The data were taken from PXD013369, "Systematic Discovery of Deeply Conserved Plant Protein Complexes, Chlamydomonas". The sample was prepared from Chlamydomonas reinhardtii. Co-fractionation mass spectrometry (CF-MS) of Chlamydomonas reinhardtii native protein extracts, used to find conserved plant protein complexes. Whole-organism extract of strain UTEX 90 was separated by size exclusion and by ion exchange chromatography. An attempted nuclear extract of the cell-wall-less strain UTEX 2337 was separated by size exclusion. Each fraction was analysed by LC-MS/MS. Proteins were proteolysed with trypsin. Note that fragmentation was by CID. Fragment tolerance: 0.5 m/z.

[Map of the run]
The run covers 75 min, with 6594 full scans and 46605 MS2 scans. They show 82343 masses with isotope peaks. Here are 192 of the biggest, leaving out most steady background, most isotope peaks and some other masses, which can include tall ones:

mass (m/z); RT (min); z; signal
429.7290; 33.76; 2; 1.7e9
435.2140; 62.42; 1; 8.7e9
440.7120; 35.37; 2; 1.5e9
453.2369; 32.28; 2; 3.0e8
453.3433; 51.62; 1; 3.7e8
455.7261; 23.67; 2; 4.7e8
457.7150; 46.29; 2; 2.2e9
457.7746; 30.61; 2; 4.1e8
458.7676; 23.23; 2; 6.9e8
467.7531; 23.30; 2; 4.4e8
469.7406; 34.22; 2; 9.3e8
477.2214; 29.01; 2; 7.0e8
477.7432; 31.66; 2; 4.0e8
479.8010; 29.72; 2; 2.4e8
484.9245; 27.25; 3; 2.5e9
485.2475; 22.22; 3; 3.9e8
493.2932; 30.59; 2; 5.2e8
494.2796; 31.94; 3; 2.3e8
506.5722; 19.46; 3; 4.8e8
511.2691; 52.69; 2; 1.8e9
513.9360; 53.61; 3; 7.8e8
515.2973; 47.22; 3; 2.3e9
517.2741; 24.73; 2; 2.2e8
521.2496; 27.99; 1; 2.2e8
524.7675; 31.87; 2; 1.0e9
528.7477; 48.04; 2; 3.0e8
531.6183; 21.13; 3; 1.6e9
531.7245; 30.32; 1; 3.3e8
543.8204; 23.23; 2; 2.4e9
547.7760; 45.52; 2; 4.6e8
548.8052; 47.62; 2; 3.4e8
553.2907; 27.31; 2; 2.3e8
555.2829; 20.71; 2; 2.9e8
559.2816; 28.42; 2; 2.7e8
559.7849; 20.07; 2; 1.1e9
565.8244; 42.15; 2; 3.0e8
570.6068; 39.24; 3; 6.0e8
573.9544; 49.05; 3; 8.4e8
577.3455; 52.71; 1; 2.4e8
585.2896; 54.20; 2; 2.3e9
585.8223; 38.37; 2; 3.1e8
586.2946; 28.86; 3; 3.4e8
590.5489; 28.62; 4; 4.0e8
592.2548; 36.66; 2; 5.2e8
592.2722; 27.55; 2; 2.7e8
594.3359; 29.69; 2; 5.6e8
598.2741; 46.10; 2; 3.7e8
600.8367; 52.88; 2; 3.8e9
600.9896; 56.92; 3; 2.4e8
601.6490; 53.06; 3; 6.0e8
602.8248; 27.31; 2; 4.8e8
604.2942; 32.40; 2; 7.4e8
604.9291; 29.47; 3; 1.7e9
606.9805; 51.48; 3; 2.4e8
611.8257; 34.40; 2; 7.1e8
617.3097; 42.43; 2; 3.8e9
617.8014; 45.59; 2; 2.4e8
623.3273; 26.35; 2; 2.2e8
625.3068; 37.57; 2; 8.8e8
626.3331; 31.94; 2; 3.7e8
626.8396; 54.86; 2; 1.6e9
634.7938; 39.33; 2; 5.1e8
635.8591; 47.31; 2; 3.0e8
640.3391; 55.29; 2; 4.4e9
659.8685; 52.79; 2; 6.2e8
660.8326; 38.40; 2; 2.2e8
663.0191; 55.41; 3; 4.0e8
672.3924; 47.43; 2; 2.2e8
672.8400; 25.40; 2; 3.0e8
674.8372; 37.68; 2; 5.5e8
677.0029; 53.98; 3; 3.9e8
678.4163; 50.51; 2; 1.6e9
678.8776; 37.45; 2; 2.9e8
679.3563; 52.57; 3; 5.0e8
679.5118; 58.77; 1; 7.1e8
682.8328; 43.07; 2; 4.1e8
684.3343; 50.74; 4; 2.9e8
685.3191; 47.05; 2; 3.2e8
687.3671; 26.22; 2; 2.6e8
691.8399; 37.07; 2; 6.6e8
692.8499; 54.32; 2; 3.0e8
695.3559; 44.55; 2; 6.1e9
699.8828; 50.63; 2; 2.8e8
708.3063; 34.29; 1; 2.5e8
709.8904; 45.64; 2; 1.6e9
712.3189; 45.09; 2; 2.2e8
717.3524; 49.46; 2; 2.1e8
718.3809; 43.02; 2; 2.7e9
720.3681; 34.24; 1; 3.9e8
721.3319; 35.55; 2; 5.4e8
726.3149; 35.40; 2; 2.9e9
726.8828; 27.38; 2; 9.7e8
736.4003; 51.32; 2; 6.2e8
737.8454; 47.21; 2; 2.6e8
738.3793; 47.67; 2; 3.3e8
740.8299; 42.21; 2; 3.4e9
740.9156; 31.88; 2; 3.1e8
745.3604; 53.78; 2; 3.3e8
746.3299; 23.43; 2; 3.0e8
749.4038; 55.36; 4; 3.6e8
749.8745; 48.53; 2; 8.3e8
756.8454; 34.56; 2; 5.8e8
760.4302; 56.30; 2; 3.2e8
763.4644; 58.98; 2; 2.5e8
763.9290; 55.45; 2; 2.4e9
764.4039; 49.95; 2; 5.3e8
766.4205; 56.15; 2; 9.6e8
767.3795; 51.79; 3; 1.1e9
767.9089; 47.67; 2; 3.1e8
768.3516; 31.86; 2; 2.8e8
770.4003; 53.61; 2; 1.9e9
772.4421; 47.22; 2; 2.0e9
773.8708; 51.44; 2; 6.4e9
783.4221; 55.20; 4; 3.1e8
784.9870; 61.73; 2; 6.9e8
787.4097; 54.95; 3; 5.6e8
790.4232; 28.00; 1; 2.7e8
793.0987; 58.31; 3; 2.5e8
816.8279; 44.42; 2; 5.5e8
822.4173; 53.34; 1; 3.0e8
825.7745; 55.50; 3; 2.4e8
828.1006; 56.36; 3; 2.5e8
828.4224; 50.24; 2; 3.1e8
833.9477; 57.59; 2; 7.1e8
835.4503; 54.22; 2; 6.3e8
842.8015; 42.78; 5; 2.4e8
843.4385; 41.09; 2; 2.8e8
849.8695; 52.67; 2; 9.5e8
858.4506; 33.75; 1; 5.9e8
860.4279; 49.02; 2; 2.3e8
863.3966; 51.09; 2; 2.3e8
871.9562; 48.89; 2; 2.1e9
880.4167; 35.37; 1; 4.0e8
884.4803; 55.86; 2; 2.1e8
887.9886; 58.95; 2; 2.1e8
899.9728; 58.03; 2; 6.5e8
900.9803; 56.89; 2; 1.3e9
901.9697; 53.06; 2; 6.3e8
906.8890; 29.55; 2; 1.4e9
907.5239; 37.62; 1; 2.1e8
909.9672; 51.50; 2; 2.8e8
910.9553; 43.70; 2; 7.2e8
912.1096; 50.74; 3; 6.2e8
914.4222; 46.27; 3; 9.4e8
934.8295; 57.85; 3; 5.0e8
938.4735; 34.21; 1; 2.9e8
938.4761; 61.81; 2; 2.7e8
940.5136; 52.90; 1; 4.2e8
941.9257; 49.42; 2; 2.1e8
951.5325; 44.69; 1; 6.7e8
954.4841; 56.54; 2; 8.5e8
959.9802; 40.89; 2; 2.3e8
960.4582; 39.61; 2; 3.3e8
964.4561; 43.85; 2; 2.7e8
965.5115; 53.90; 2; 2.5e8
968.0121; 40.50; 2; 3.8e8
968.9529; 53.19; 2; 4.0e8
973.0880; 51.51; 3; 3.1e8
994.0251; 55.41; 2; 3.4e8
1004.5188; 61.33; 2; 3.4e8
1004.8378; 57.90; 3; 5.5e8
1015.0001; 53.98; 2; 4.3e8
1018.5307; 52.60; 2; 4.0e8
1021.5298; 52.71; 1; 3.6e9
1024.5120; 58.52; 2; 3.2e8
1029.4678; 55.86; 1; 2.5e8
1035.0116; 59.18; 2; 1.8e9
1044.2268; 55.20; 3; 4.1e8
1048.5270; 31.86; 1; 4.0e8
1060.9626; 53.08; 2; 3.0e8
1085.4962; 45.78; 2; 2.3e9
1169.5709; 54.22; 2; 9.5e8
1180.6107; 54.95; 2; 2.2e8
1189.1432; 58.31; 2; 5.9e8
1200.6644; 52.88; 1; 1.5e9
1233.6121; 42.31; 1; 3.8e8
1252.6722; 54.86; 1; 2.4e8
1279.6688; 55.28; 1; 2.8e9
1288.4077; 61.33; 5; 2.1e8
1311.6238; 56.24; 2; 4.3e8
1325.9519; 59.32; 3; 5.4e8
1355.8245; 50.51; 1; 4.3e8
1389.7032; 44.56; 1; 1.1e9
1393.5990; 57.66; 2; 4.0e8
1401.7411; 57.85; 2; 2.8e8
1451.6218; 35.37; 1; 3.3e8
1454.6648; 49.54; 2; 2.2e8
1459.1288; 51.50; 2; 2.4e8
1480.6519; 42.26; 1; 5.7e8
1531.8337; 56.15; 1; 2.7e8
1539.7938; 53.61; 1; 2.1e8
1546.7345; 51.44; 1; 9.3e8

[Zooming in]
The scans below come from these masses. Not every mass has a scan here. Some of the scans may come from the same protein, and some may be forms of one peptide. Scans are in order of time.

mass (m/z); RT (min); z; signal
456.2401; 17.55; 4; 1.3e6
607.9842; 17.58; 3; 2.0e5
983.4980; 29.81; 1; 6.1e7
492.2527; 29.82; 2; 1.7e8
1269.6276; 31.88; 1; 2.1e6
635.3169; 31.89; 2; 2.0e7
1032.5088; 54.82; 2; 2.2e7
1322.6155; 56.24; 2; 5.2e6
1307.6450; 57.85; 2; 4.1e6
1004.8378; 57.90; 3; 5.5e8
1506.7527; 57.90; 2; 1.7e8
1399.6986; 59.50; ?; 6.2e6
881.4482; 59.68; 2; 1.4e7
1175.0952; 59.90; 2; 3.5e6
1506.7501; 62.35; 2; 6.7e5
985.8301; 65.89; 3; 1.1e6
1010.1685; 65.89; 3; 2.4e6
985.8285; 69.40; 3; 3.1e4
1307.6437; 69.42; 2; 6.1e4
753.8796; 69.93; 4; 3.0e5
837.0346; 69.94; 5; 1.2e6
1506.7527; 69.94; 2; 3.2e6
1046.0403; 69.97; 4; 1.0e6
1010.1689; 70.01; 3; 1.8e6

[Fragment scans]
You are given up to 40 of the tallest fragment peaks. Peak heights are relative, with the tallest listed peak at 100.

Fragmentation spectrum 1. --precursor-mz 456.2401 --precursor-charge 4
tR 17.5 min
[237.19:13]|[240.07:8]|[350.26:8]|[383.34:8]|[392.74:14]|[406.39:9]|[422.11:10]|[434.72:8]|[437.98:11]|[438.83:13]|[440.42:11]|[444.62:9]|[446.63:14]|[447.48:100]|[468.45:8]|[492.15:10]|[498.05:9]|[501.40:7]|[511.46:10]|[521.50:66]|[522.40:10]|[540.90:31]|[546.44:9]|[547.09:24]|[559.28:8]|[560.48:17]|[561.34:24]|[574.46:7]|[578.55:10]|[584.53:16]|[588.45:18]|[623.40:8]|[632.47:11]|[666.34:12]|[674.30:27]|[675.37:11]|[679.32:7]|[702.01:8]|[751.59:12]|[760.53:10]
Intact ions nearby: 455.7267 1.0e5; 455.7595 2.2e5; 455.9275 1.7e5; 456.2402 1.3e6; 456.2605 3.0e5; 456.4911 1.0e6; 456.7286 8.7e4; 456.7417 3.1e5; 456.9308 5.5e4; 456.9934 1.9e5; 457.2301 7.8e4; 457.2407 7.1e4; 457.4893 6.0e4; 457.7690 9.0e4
Leading candidate: ALRMSGGDHLHSGTVVGK - almost certain
From: Ribulose bisphosphate carboxylase large chain (rbcL, P00877)
Identified fragments: y6 560.48, y13++ 632.47, y17+++ 584.53, b5 559.28, b11++ 588.45, b15++ 760.53, b14-H2O++ 702.01, b15-H2O++ 751.59, y8++ or b11+++ 392.74

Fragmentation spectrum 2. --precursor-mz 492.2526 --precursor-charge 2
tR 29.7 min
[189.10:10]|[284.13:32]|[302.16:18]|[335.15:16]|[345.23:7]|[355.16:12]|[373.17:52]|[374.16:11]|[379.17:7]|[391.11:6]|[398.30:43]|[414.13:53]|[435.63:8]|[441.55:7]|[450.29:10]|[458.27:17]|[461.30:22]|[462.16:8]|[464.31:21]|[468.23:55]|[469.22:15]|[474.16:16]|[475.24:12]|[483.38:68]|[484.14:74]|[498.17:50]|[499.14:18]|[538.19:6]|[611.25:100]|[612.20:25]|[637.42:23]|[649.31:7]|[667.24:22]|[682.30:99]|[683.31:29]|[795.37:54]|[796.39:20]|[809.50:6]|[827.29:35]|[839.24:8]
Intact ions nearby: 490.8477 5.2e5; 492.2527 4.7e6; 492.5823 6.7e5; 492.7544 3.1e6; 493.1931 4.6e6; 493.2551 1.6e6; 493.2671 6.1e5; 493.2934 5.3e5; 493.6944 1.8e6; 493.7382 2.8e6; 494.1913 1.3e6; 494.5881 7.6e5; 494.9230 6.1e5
Leading candidate: TSLAIYC[Carbamidomethyl]R - almost certain
From: Ribulose bisphosphate carboxylase large chain (rbcL, P00877)
Identified fragments: y2 335.15, y3 498.17, y4 611.25, y5 682.30, y6 795.37, y6++ 398.30, y7++ 441.55, b2 189.10, b3 302.16, b4 373.17, b6 649.31, b7 809.50, b3-H2O 284.13, b4-H2O 355.16, b5-H2O 468.23, a4 345.23, a5 458.27, precursor-H2O++ 483.38, b4 isotope 374.16, b5-H2O isotope 469.22, y3 isotope 499.14, y4 isotope 612.20, y5 isotope 683.31, y6 isotope 796.39

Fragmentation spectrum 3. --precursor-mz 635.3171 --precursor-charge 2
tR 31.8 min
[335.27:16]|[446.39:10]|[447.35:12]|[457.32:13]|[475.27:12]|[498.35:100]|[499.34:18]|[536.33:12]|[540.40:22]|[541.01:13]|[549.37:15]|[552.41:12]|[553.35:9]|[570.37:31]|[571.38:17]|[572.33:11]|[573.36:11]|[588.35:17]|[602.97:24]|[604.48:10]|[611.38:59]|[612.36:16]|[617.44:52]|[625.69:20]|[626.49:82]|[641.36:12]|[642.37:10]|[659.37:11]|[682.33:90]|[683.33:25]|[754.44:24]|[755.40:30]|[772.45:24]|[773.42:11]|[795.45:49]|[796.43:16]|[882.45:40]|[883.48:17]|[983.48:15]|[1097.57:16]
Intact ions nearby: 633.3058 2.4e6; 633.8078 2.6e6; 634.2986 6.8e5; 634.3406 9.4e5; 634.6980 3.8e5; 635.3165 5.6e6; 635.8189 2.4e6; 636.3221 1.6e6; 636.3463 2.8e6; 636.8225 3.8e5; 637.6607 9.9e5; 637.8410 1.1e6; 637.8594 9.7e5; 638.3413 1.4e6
Relative to scan 2, the neutral mass is about 286.13 Da heavier. Shared peaks include scan 2's y2, y3, y4, y5 and y6. Shifted by that mass: scan 2's b2 to 475.27 (b5 here), b3 to 588.35 (b6 here), b4 to 659.37 (b7 here).
Leading candidate: TANTSLAIYC[Carbamidomethyl]R - almost certain
From: Ribulose bisphosphate carboxylase large chain (rbcL, P00877)
Identified fragments: y2 335.27, y3 498.35, y4 611.38, y5 682.33, y6 795.45, y7 882.45, y8 983.48, y9 1097.57, y9++ 549.37, b5 475.27, b6 588.35, b7 659.37, b8 772.45, b5-H2O 457.32, b6-H2O 570.37, b7-H2O 641.36, b8-H2O 754.44, b8-NH3 755.40, precursor-H2O++ 626.49, y3 isotope 499.34, y4 isotope 612.36, y5 isotope 683.33, b8 isotope 773.42, y6 isotope 796.43, y7 isotope 883.48

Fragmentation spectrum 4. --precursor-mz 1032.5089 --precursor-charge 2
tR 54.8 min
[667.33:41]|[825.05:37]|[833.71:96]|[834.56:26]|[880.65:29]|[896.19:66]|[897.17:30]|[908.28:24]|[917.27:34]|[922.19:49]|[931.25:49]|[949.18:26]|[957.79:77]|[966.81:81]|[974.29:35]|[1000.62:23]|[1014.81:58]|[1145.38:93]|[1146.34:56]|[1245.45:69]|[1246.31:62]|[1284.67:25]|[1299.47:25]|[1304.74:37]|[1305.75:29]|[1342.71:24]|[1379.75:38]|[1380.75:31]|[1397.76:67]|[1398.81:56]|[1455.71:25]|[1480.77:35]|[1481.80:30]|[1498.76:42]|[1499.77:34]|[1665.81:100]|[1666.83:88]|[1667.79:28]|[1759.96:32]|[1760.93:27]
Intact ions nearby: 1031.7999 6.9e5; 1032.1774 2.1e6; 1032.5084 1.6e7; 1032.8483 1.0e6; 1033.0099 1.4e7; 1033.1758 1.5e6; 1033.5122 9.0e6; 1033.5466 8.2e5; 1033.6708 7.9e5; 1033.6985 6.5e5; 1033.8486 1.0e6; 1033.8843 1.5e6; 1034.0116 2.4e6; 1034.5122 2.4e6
Leading candidate: ELGVPIIM[Oxidation]HDYLTGGFTAN - almost certain
From: Ribulose bisphosphate carboxylase large chain (rbcL, P00877)
Identified fragments: y7 667.33, y12 1342.71, y13 1455.71, y15 1665.81, y15++ 833.71, b11 1284.67, b12 1397.76, b13 1498.76, b16 1759.96, b16++ 880.65, b12-H2O 1379.75, b13-H2O 1480.77, b12-H2O isotope 1380.75, b12 isotope 1398.81, b13-H2O isotope 1481.80, b13 isotope 1499.77, y15 isotope 1666.83, b16 isotope 1760.93

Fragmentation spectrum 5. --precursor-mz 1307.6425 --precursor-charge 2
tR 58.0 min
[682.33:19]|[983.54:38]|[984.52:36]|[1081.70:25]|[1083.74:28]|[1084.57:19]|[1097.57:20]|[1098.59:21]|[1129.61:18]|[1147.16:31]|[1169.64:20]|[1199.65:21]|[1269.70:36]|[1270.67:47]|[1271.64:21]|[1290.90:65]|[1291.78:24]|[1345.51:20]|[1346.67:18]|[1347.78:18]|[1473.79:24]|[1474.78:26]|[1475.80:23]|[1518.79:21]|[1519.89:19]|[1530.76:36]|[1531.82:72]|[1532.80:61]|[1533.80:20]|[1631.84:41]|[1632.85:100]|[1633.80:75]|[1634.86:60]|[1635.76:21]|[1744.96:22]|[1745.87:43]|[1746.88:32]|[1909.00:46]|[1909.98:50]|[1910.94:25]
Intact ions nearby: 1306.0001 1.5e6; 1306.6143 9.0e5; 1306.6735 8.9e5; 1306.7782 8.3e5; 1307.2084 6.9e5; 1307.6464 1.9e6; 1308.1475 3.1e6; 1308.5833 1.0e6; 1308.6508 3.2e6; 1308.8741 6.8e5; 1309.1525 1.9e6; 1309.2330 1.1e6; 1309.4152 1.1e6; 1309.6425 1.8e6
Leading candidate: PIIMHDYLTGGFTANTSLAIYC[Carbamidomethyl]R - highly likely
From: Ribulose bisphosphate carboxylase large chain (rbcL, P00877)
Identified fragments: y5 682.33, y9 1097.57, y11 1269.70, y13 1473.79, y14 1530.76, y15 1631.84, y16 1744.96, b9 1084.57, y8 or b8 983.54, y13 isotope 1474.78

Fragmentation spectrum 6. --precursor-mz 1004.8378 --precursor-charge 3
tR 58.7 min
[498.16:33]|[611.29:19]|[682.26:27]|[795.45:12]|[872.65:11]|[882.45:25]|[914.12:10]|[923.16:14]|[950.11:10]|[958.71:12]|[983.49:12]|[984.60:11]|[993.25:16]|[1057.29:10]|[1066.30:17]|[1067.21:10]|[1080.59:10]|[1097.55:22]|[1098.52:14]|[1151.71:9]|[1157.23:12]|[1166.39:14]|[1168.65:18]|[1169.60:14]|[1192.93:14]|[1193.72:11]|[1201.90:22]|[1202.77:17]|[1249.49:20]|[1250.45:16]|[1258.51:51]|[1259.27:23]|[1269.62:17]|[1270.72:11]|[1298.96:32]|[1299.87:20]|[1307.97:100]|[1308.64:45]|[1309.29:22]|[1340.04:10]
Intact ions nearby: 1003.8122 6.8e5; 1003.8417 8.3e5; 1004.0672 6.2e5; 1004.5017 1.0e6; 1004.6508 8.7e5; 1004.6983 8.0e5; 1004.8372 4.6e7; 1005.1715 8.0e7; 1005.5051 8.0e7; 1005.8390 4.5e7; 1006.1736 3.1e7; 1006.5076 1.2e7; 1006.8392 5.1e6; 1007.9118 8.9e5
Relative to scan 5, this peptide measures about 398.22 Da heavier. The peaks in common include that scan's y5, y9 and y11.
Leading candidate: ELGVPIIMHDYLTGGFTANTSLAIYC[Carbamidomethyl]R - almost certain
From: Ribulose bisphosphate carboxylase large chain (rbcL, P00877)
Identified fragments: y3 498.16, y4 611.29, y5 682.26, y6 795.45, y7 882.45, y8 983.49, y9 1097.55, y10 1168.65, y11 1269.62, y23++ 1307.97, b16++ 872.65, b17++ 923.16, b18++ 958.71, b20++ 1066.30, b22++ 1166.39, b23++ 1201.90, b24++ 1258.51, b25++ 1340.04, b17-H2O++ 914.12, b22-H2O++ 1157.23, y19++ or y9-NH3 1080.59, y9 isotope 1098.52, y10 isotope 1169.60, y11 isotope 1270.72

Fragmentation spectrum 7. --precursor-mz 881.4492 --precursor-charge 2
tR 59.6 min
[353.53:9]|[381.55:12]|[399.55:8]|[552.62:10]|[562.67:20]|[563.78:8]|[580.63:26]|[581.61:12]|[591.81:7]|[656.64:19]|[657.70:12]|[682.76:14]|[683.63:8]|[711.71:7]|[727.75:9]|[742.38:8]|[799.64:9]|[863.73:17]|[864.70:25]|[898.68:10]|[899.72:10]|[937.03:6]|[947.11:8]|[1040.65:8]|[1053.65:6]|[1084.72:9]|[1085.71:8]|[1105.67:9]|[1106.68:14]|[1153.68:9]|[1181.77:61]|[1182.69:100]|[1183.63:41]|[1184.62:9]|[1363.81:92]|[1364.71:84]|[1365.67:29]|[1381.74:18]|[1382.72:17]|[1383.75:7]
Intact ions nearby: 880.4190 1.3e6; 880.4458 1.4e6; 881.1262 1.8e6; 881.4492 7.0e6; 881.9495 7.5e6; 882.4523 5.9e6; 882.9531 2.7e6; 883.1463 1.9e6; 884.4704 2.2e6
Against scan 4, the neutral mass is about 302.12 Da lighter. Shifted by that mass: that scan's y12 to 1040.65 (y9 here), y13 to 1153.68 (y10 here), y15 to 1363.81 (y12 here).
Leading candidate: ELGVPIIMHDYLTGGF - about even
From: Ribulose bisphosphate carboxylase large chain (rbcL, P00877), if the peptide is right
Identified fragments: y9 1040.65, y10 1153.68, y12 1363.81, b4 399.55, b10 1105.67, b12 1381.74, y4 or b4-H2O 381.55, y12++ or b12-H2O++ 682.76, y12 isotope 1364.71, b12 isotope 1382.72

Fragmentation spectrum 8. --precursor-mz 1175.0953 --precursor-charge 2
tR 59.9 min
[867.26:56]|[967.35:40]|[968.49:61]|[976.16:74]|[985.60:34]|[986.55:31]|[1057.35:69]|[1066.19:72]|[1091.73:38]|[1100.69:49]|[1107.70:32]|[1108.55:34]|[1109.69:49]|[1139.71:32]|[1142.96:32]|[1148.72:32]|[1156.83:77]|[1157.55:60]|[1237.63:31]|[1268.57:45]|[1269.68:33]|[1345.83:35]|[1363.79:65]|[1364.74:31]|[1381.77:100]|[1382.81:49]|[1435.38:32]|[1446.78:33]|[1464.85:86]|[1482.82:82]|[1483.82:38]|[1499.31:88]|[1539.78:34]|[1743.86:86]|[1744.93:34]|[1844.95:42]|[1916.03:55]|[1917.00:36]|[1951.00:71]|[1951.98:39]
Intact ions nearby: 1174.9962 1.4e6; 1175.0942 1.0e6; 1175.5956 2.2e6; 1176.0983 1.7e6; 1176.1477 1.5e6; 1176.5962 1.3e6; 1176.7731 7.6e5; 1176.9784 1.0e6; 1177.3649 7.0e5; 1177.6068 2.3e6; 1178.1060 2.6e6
Leading candidate: ELGVPIIMHDYLTGGFTANTSL - highly likely
From: Ribulose bisphosphate carboxylase large chain (rbcL, P00877)
Identified fragments: y10 968.49, y18 1951.00, y18++ 976.16, b11 1268.57, b12 1381.77, b13 1482.82, b14 1539.78, b16 1743.86, b17 1844.95, b18 1916.03, b20++ 1066.19, b21++ 1109.69, b11 isotope 1269.68, b12 isotope 1382.81, b13 isotope 1483.82, b16 isotope 1744.93, b18 isotope 1917.00, y18 isotope 1951.98

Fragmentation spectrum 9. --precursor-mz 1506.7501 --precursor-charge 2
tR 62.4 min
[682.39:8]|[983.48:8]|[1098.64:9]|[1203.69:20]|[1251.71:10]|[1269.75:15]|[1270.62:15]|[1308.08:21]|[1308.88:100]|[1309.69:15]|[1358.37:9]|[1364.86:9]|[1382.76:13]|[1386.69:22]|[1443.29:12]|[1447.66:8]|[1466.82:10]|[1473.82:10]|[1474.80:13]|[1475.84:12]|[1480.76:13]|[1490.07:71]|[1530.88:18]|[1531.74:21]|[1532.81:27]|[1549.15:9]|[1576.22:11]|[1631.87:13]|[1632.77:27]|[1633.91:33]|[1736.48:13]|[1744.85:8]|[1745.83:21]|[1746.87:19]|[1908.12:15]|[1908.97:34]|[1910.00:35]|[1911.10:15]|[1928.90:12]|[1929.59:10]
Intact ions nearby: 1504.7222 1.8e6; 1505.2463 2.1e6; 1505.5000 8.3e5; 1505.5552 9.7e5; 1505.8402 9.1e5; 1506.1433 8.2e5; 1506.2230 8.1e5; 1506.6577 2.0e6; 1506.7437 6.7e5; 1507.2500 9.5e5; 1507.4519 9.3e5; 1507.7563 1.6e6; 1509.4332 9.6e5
The same neutral mass as scan 6, in a different charge state, but 4 min later. Shared peaks include scan 6's y5, y8, y11 and y23++.
Leading candidate: ELGVPIIMHDYLTGGFTANTSLAIYC[Carbamidomethyl]R - highly likely
From: Ribulose bisphosphate carboxylase large chain (rbcL, P00877)
Identified fragments: y5 682.39, y8 983.48, y11 1269.75, y13 1473.82, y14 1530.88, y15 1631.87, y16 1744.85, y17 1908.12, y23++ 1308.08, y11-H2O or b11-NH3 1251.71, y11 isotope 1270.62, y14 isotope 1531.74

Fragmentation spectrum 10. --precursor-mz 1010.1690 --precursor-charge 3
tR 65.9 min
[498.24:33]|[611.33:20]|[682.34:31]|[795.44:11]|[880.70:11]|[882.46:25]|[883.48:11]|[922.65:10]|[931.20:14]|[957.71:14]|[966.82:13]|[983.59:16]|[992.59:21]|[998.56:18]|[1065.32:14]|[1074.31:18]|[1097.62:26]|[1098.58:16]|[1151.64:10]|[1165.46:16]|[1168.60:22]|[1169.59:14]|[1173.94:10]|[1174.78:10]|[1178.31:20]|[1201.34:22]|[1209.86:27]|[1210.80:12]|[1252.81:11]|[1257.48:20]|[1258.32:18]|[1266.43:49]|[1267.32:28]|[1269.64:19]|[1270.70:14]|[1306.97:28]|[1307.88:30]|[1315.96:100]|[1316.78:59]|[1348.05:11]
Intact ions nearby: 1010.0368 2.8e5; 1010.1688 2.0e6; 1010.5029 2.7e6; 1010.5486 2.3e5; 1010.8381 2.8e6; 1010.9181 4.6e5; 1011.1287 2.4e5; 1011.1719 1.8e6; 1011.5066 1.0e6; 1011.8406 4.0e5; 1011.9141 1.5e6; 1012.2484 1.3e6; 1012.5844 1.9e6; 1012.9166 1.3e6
Against scan 6, the neutral mass is about 15.99 Da heavier. The peaks in common include that scan's y4, y5, y6, y7, y8, y9, y10 and y11. Shifted by that mass, divided by the ion's charge: that scan's b16++ to 880.70, b17++ to 931.20, b18++ to 966.82, b20++ to 1074.31, b23++ to 1209.86.
Leading candidate: ELGVPIIM[Oxidation]HDYLTGGFTANTSLAIYC[Carbamidomethyl]R - almost certain
From: Ribulose bisphosphate carboxylase large chain (rbcL, P00877)
Identified fragments: y3 498.24, y4 611.33, y5 682.34, y6 795.44, y7 882.46, y8 983.59, y9 1097.62, y10 1168.60, y11 1269.64, y23++ 1315.96, b16++ 880.70, b17++ 931.20, b18++ 966.82, b20++ 1074.31, b23++ 1209.86, b24++ 1266.43, b25++ 1348.05, b18-H2O++ 957.71, y7 isotope 883.48, y9 isotope 1098.58, y10 isotope 1169.59, y11 isotope 1270.70

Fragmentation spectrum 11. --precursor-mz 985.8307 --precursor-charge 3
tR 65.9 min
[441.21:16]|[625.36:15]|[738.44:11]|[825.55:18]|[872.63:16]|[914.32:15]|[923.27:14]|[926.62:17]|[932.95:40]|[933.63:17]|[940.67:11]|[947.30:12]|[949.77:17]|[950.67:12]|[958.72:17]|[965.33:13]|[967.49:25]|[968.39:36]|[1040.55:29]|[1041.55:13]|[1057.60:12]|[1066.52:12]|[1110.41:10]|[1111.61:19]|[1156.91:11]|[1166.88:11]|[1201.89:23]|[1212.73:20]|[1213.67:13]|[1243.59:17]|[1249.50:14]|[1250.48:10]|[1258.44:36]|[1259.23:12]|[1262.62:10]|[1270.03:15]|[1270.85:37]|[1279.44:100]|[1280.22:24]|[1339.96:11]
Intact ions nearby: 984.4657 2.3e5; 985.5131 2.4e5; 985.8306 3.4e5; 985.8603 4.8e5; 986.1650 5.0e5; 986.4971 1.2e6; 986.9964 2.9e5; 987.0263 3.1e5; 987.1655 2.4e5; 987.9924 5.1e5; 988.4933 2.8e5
Compared with scan 9, the neutral mass is about 57.02 Da lighter. Moved by the same mass, divided by the ion's charge: scan 9's y5 to 625.36, y8 to 926.62, y11 to 1212.73, y23++ to 1279.44.
Leading candidate: ELGVPIIMHDYLTGGFTANTSLAIYCR - highly likely
From: Ribulose bisphosphate carboxylase large chain (rbcL, P00877)
Identified fragments: y3 441.21, y5 625.36, y6 738.44, y8 926.62, y9 1040.55, y10 1111.61, y11 1212.73, y23++ 1279.44, b16++ 872.63, b17++ 923.27, b18++ 958.72, b20++ 1066.52, b23++ 1201.89, b24++ 1258.44, b25++ 1339.96, b18-H2O++ 949.77, y7 or a8 825.55, y9 isotope 1041.55, y11 isotope 1213.67

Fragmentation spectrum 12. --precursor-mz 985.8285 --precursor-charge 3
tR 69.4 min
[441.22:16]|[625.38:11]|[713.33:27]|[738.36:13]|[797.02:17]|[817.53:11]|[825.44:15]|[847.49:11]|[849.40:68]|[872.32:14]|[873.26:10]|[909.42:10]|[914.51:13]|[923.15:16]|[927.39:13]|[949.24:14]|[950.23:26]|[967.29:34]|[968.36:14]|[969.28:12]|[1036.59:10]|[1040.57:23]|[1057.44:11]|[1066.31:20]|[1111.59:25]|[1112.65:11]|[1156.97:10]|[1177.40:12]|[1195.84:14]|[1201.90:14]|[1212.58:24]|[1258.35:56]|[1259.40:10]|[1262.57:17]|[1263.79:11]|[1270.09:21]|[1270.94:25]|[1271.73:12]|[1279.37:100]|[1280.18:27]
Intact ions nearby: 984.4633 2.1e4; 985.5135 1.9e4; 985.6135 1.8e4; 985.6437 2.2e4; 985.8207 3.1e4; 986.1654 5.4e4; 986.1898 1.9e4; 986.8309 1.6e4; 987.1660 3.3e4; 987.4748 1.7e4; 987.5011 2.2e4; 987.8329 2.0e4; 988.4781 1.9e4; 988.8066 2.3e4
The same precursor as scan 11, but 3 min later. Recurring here: scan 11's b24++, y3, y5, y6, y9, y10, y11 and y23++.
Leading candidate: ELGVPIIMHDYLTGGFTANTSLAIYCR - highly likely
From: Ribulose bisphosphate carboxylase large chain (rbcL, P00877)
Identified fragments: y3 441.22, y5 625.38, y6 738.36, y7 825.44, y9 1040.57, y10 1111.59, y11 1212.58, y23++ 1279.37, b16++ 872.32, b17++ 923.15, b20++ 1066.31, b23++ 1201.90, b24++ 1258.35, y8-NH3 909.42, y10 isotope 1112.65

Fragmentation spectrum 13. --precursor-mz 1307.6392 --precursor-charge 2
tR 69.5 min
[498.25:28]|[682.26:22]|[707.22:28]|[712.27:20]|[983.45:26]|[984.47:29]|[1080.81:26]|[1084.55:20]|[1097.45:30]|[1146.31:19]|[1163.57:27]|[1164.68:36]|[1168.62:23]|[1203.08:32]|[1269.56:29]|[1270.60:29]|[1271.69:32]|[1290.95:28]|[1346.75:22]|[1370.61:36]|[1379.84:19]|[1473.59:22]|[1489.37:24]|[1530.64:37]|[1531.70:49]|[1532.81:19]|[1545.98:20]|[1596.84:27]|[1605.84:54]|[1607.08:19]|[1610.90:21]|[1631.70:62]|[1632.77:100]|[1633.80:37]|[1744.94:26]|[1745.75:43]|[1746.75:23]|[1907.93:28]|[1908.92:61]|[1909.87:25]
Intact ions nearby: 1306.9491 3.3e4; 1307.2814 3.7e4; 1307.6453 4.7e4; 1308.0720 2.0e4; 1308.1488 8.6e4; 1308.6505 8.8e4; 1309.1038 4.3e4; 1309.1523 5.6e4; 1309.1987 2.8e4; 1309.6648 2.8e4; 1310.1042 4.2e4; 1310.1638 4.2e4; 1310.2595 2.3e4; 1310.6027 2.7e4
The same precursor as scan 5, but 11 min later. Shared peaks include that scan's b9, y5, y9, y11, y13, y14, y15 and y16.
Leading candidate: PIIMHDYLTGGFTANTSLAIYC[Carbamidomethyl]R - almost certain
From: Ribulose bisphosphate carboxylase large chain (rbcL, P00877)
Identified fragments: y3 498.25, y5 682.26, y9 1097.45, y10 1168.62, y11 1269.56, y13 1473.59, y14 1530.64, y15 1631.70, y16 1744.94, y17 1907.93, y19++ 1080.81, y20++ 1146.31, b6 707.22, b9 1084.55, y8 or b8 983.45, y11 isotope 1270.60

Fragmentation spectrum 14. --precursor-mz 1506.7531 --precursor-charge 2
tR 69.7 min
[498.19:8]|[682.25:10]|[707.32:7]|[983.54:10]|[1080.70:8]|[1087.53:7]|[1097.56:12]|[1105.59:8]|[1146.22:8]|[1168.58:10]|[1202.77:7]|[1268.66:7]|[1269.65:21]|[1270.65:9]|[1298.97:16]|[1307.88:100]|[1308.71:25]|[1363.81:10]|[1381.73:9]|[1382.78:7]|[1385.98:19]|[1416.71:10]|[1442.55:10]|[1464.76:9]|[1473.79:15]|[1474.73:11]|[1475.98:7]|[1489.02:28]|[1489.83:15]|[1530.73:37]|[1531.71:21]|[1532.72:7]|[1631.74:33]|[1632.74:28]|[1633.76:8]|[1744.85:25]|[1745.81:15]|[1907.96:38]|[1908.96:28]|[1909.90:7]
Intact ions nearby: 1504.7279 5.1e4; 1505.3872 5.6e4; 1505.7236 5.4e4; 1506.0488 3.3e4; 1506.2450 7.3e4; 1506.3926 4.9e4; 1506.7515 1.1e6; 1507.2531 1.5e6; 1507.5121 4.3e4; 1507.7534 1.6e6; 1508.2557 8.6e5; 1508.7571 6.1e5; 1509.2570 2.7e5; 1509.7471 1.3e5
Same neutral mass as scan 6, in a different charge state, but 11 min later. Recurring here: scan 6's y3, y5, y8, y9, y10, y11 and y23++.
Leading candidate: ELGVPIIMHDYLTGGFTANTSLAIYC[Carbamidomethyl]R - almost certain
From: Ribulose bisphosphate carboxylase large chain (rbcL, P00877)
Identified fragments: y3 498.19, y5 682.25, y8 983.54, y9 1097.56, y10 1168.58, y11 1269.65, y12 1416.71, y13 1473.79, y14 1530.73, y15 1631.74, y16 1744.85, y17 1907.96, y19++ 1080.70, y20++ 1146.22, y21++ 1202.77, y23++ 1307.88, y25++ 1385.98, y26++ 1442.55, b10 1105.59, b11 1268.66, b12 1381.73, b10-H2O 1087.53, b12-H2O 1363.81, b13-H2O 1464.76, y11 isotope 1270.65, b12 isotope 1382.78, y13 isotope 1474.73, y14 isotope 1531.71, y15 isotope 1632.74, y16 isotope 1745.81, y17 isotope 1908.96

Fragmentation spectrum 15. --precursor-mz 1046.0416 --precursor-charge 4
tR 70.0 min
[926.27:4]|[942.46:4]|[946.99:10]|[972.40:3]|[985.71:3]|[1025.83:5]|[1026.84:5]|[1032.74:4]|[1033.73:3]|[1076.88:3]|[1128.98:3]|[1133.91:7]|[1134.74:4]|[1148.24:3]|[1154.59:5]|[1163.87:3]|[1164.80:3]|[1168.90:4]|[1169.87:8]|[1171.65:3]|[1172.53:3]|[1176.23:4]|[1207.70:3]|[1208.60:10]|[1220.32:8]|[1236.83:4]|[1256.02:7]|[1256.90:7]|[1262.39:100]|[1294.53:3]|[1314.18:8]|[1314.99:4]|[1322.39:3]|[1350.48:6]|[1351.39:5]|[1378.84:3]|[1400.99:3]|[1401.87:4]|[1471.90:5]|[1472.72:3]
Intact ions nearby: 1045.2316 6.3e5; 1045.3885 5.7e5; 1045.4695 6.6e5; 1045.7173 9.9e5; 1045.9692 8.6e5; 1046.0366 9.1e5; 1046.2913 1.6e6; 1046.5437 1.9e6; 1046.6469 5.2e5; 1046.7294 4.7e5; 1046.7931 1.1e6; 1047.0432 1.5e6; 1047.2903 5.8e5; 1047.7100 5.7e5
Leading candidate: ELGVPIIMHDYLTGGFTANTSLAIYC[Carbamidomethyl]RDNGLLLHIHR - highly likely
From: Ribulose bisphosphate carboxylase large chain (rbcL, P00877)
Identified fragments: none made

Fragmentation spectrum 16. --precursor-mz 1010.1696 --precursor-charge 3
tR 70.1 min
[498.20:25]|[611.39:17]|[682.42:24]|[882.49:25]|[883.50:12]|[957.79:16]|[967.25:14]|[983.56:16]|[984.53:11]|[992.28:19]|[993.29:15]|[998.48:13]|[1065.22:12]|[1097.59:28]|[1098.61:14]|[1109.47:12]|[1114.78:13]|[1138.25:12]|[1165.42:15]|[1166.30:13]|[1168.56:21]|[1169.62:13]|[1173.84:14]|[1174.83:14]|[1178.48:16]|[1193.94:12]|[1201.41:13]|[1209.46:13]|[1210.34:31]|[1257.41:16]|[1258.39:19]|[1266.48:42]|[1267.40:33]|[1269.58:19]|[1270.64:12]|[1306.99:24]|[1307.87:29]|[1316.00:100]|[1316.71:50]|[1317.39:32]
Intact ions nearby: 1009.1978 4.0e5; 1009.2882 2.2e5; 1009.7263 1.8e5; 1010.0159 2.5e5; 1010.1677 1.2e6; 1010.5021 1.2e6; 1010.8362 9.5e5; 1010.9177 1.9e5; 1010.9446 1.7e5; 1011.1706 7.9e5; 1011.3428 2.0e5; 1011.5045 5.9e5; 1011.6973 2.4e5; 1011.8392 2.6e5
Same precursor as scan 10, but 4 min later. The peaks in common include that scan's y4, y5, y7, y8, y9, y10, y11 and y23++.
Leading candidate: ELGVPIIM[Oxidation]HDYLTGGFTANTSLAIYC[Carbamidomethyl]R - highly likely
From: Ribulose bisphosphate carboxylase large chain (rbcL, P00877)
Identified fragments: y3 498.20, y4 611.39, y5 682.42, y7 882.49, y8 983.56, y9 1097.59, y10 1168.56, y11 1269.58, y23++ 1316.00, b24++ 1266.48, b20-H2O++ 1065.22, b24-H2O++ 1257.41, y7 isotope 883.50, y8 isotope 984.53, y9 isotope 1098.61, y10 isotope 1169.62, y11 isotope 1270.64

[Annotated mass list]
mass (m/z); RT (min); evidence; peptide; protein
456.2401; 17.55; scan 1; ALRMSGGDHLHSGTVVGK; rbcL
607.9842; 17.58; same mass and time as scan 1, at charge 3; ALRMSGGDHLHSGTVVGK; rbcL
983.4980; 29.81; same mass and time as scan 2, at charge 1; TSLAIYC[Carbamidomethyl]R; rbcL
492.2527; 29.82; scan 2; TSLAIYC[Carbamidomethyl]R; rbcL
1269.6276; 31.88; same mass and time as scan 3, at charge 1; TANTSLAIYC[Carbamidomethyl]R; rbcL
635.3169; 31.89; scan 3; TANTSLAIYC[Carbamidomethyl]R; rbcL
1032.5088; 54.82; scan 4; ELGVPIIM[Oxidation]HDYLTGGFTAN; rbcL
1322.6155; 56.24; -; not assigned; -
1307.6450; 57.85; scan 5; PIIMHDYLTGGFTANTSLAIYC[Carbamidomethyl]R; rbcL
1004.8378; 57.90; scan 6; ELGVPIIMHDYLTGGFTANTSLAIYC[Carbamidomethyl]R; rbcL
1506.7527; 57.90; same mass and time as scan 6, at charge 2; ELGVPIIMHDYLTGGFTANTSLAIYC[Carbamidomethyl]R; rbcL
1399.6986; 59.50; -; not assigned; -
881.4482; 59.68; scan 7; ELGVPIIMHDYLTGGF (uncertain); rbcL, if the peptide is right
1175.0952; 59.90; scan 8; ELGVPIIMHDYLTGGFTANTSL; rbcL
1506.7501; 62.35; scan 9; ELGVPIIMHDYLTGGFTANTSLAIYC[Carbamidomethyl]R; rbcL
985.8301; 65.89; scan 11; ELGVPIIMHDYLTGGFTANTSLAIYCR; rbcL
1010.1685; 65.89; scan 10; ELGVPIIM[Oxidation]HDYLTGGFTANTSLAIYC[Carbamidomethyl]R; rbcL
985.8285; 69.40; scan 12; ELGVPIIMHDYLTGGFTANTSLAIYCR; rbcL
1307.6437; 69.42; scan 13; PIIMHDYLTGGFTANTSLAIYC[Carbamidomethyl]R; rbcL
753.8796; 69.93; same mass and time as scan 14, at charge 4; ELGVPIIMHDYLTGGFTANTSLAIYC[Carbamidomethyl]R; rbcL
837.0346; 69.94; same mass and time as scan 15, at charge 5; ELGVPIIMHDYLTGGFTANTSLAIYC[Carbamidomethyl]RDNGLLLHIHR; rbcL
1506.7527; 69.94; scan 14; ELGVPIIMHDYLTGGFTANTSLAIYC[Carbamidomethyl]R; rbcL
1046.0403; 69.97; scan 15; ELGVPIIMHDYLTGGFTANTSLAIYC[Carbamidomethyl]RDNGLLLHIHR; rbcL
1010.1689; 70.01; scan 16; ELGVPIIM[Oxidation]HDYLTGGFTANTSLAIYC[Carbamidomethyl]R; rbcL

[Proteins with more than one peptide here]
- Scans 1, 2, 3, 4, 5, 6, 8, 9, 10, 11, 12, 13, 14, 15 and 16: 8 peptides of Ribulose bisphosphate carboxylase large chain (rbcL, P00877). These scans cover residues 259-295 and 317-334 of its 475 residues. Scan 7 may belong here too.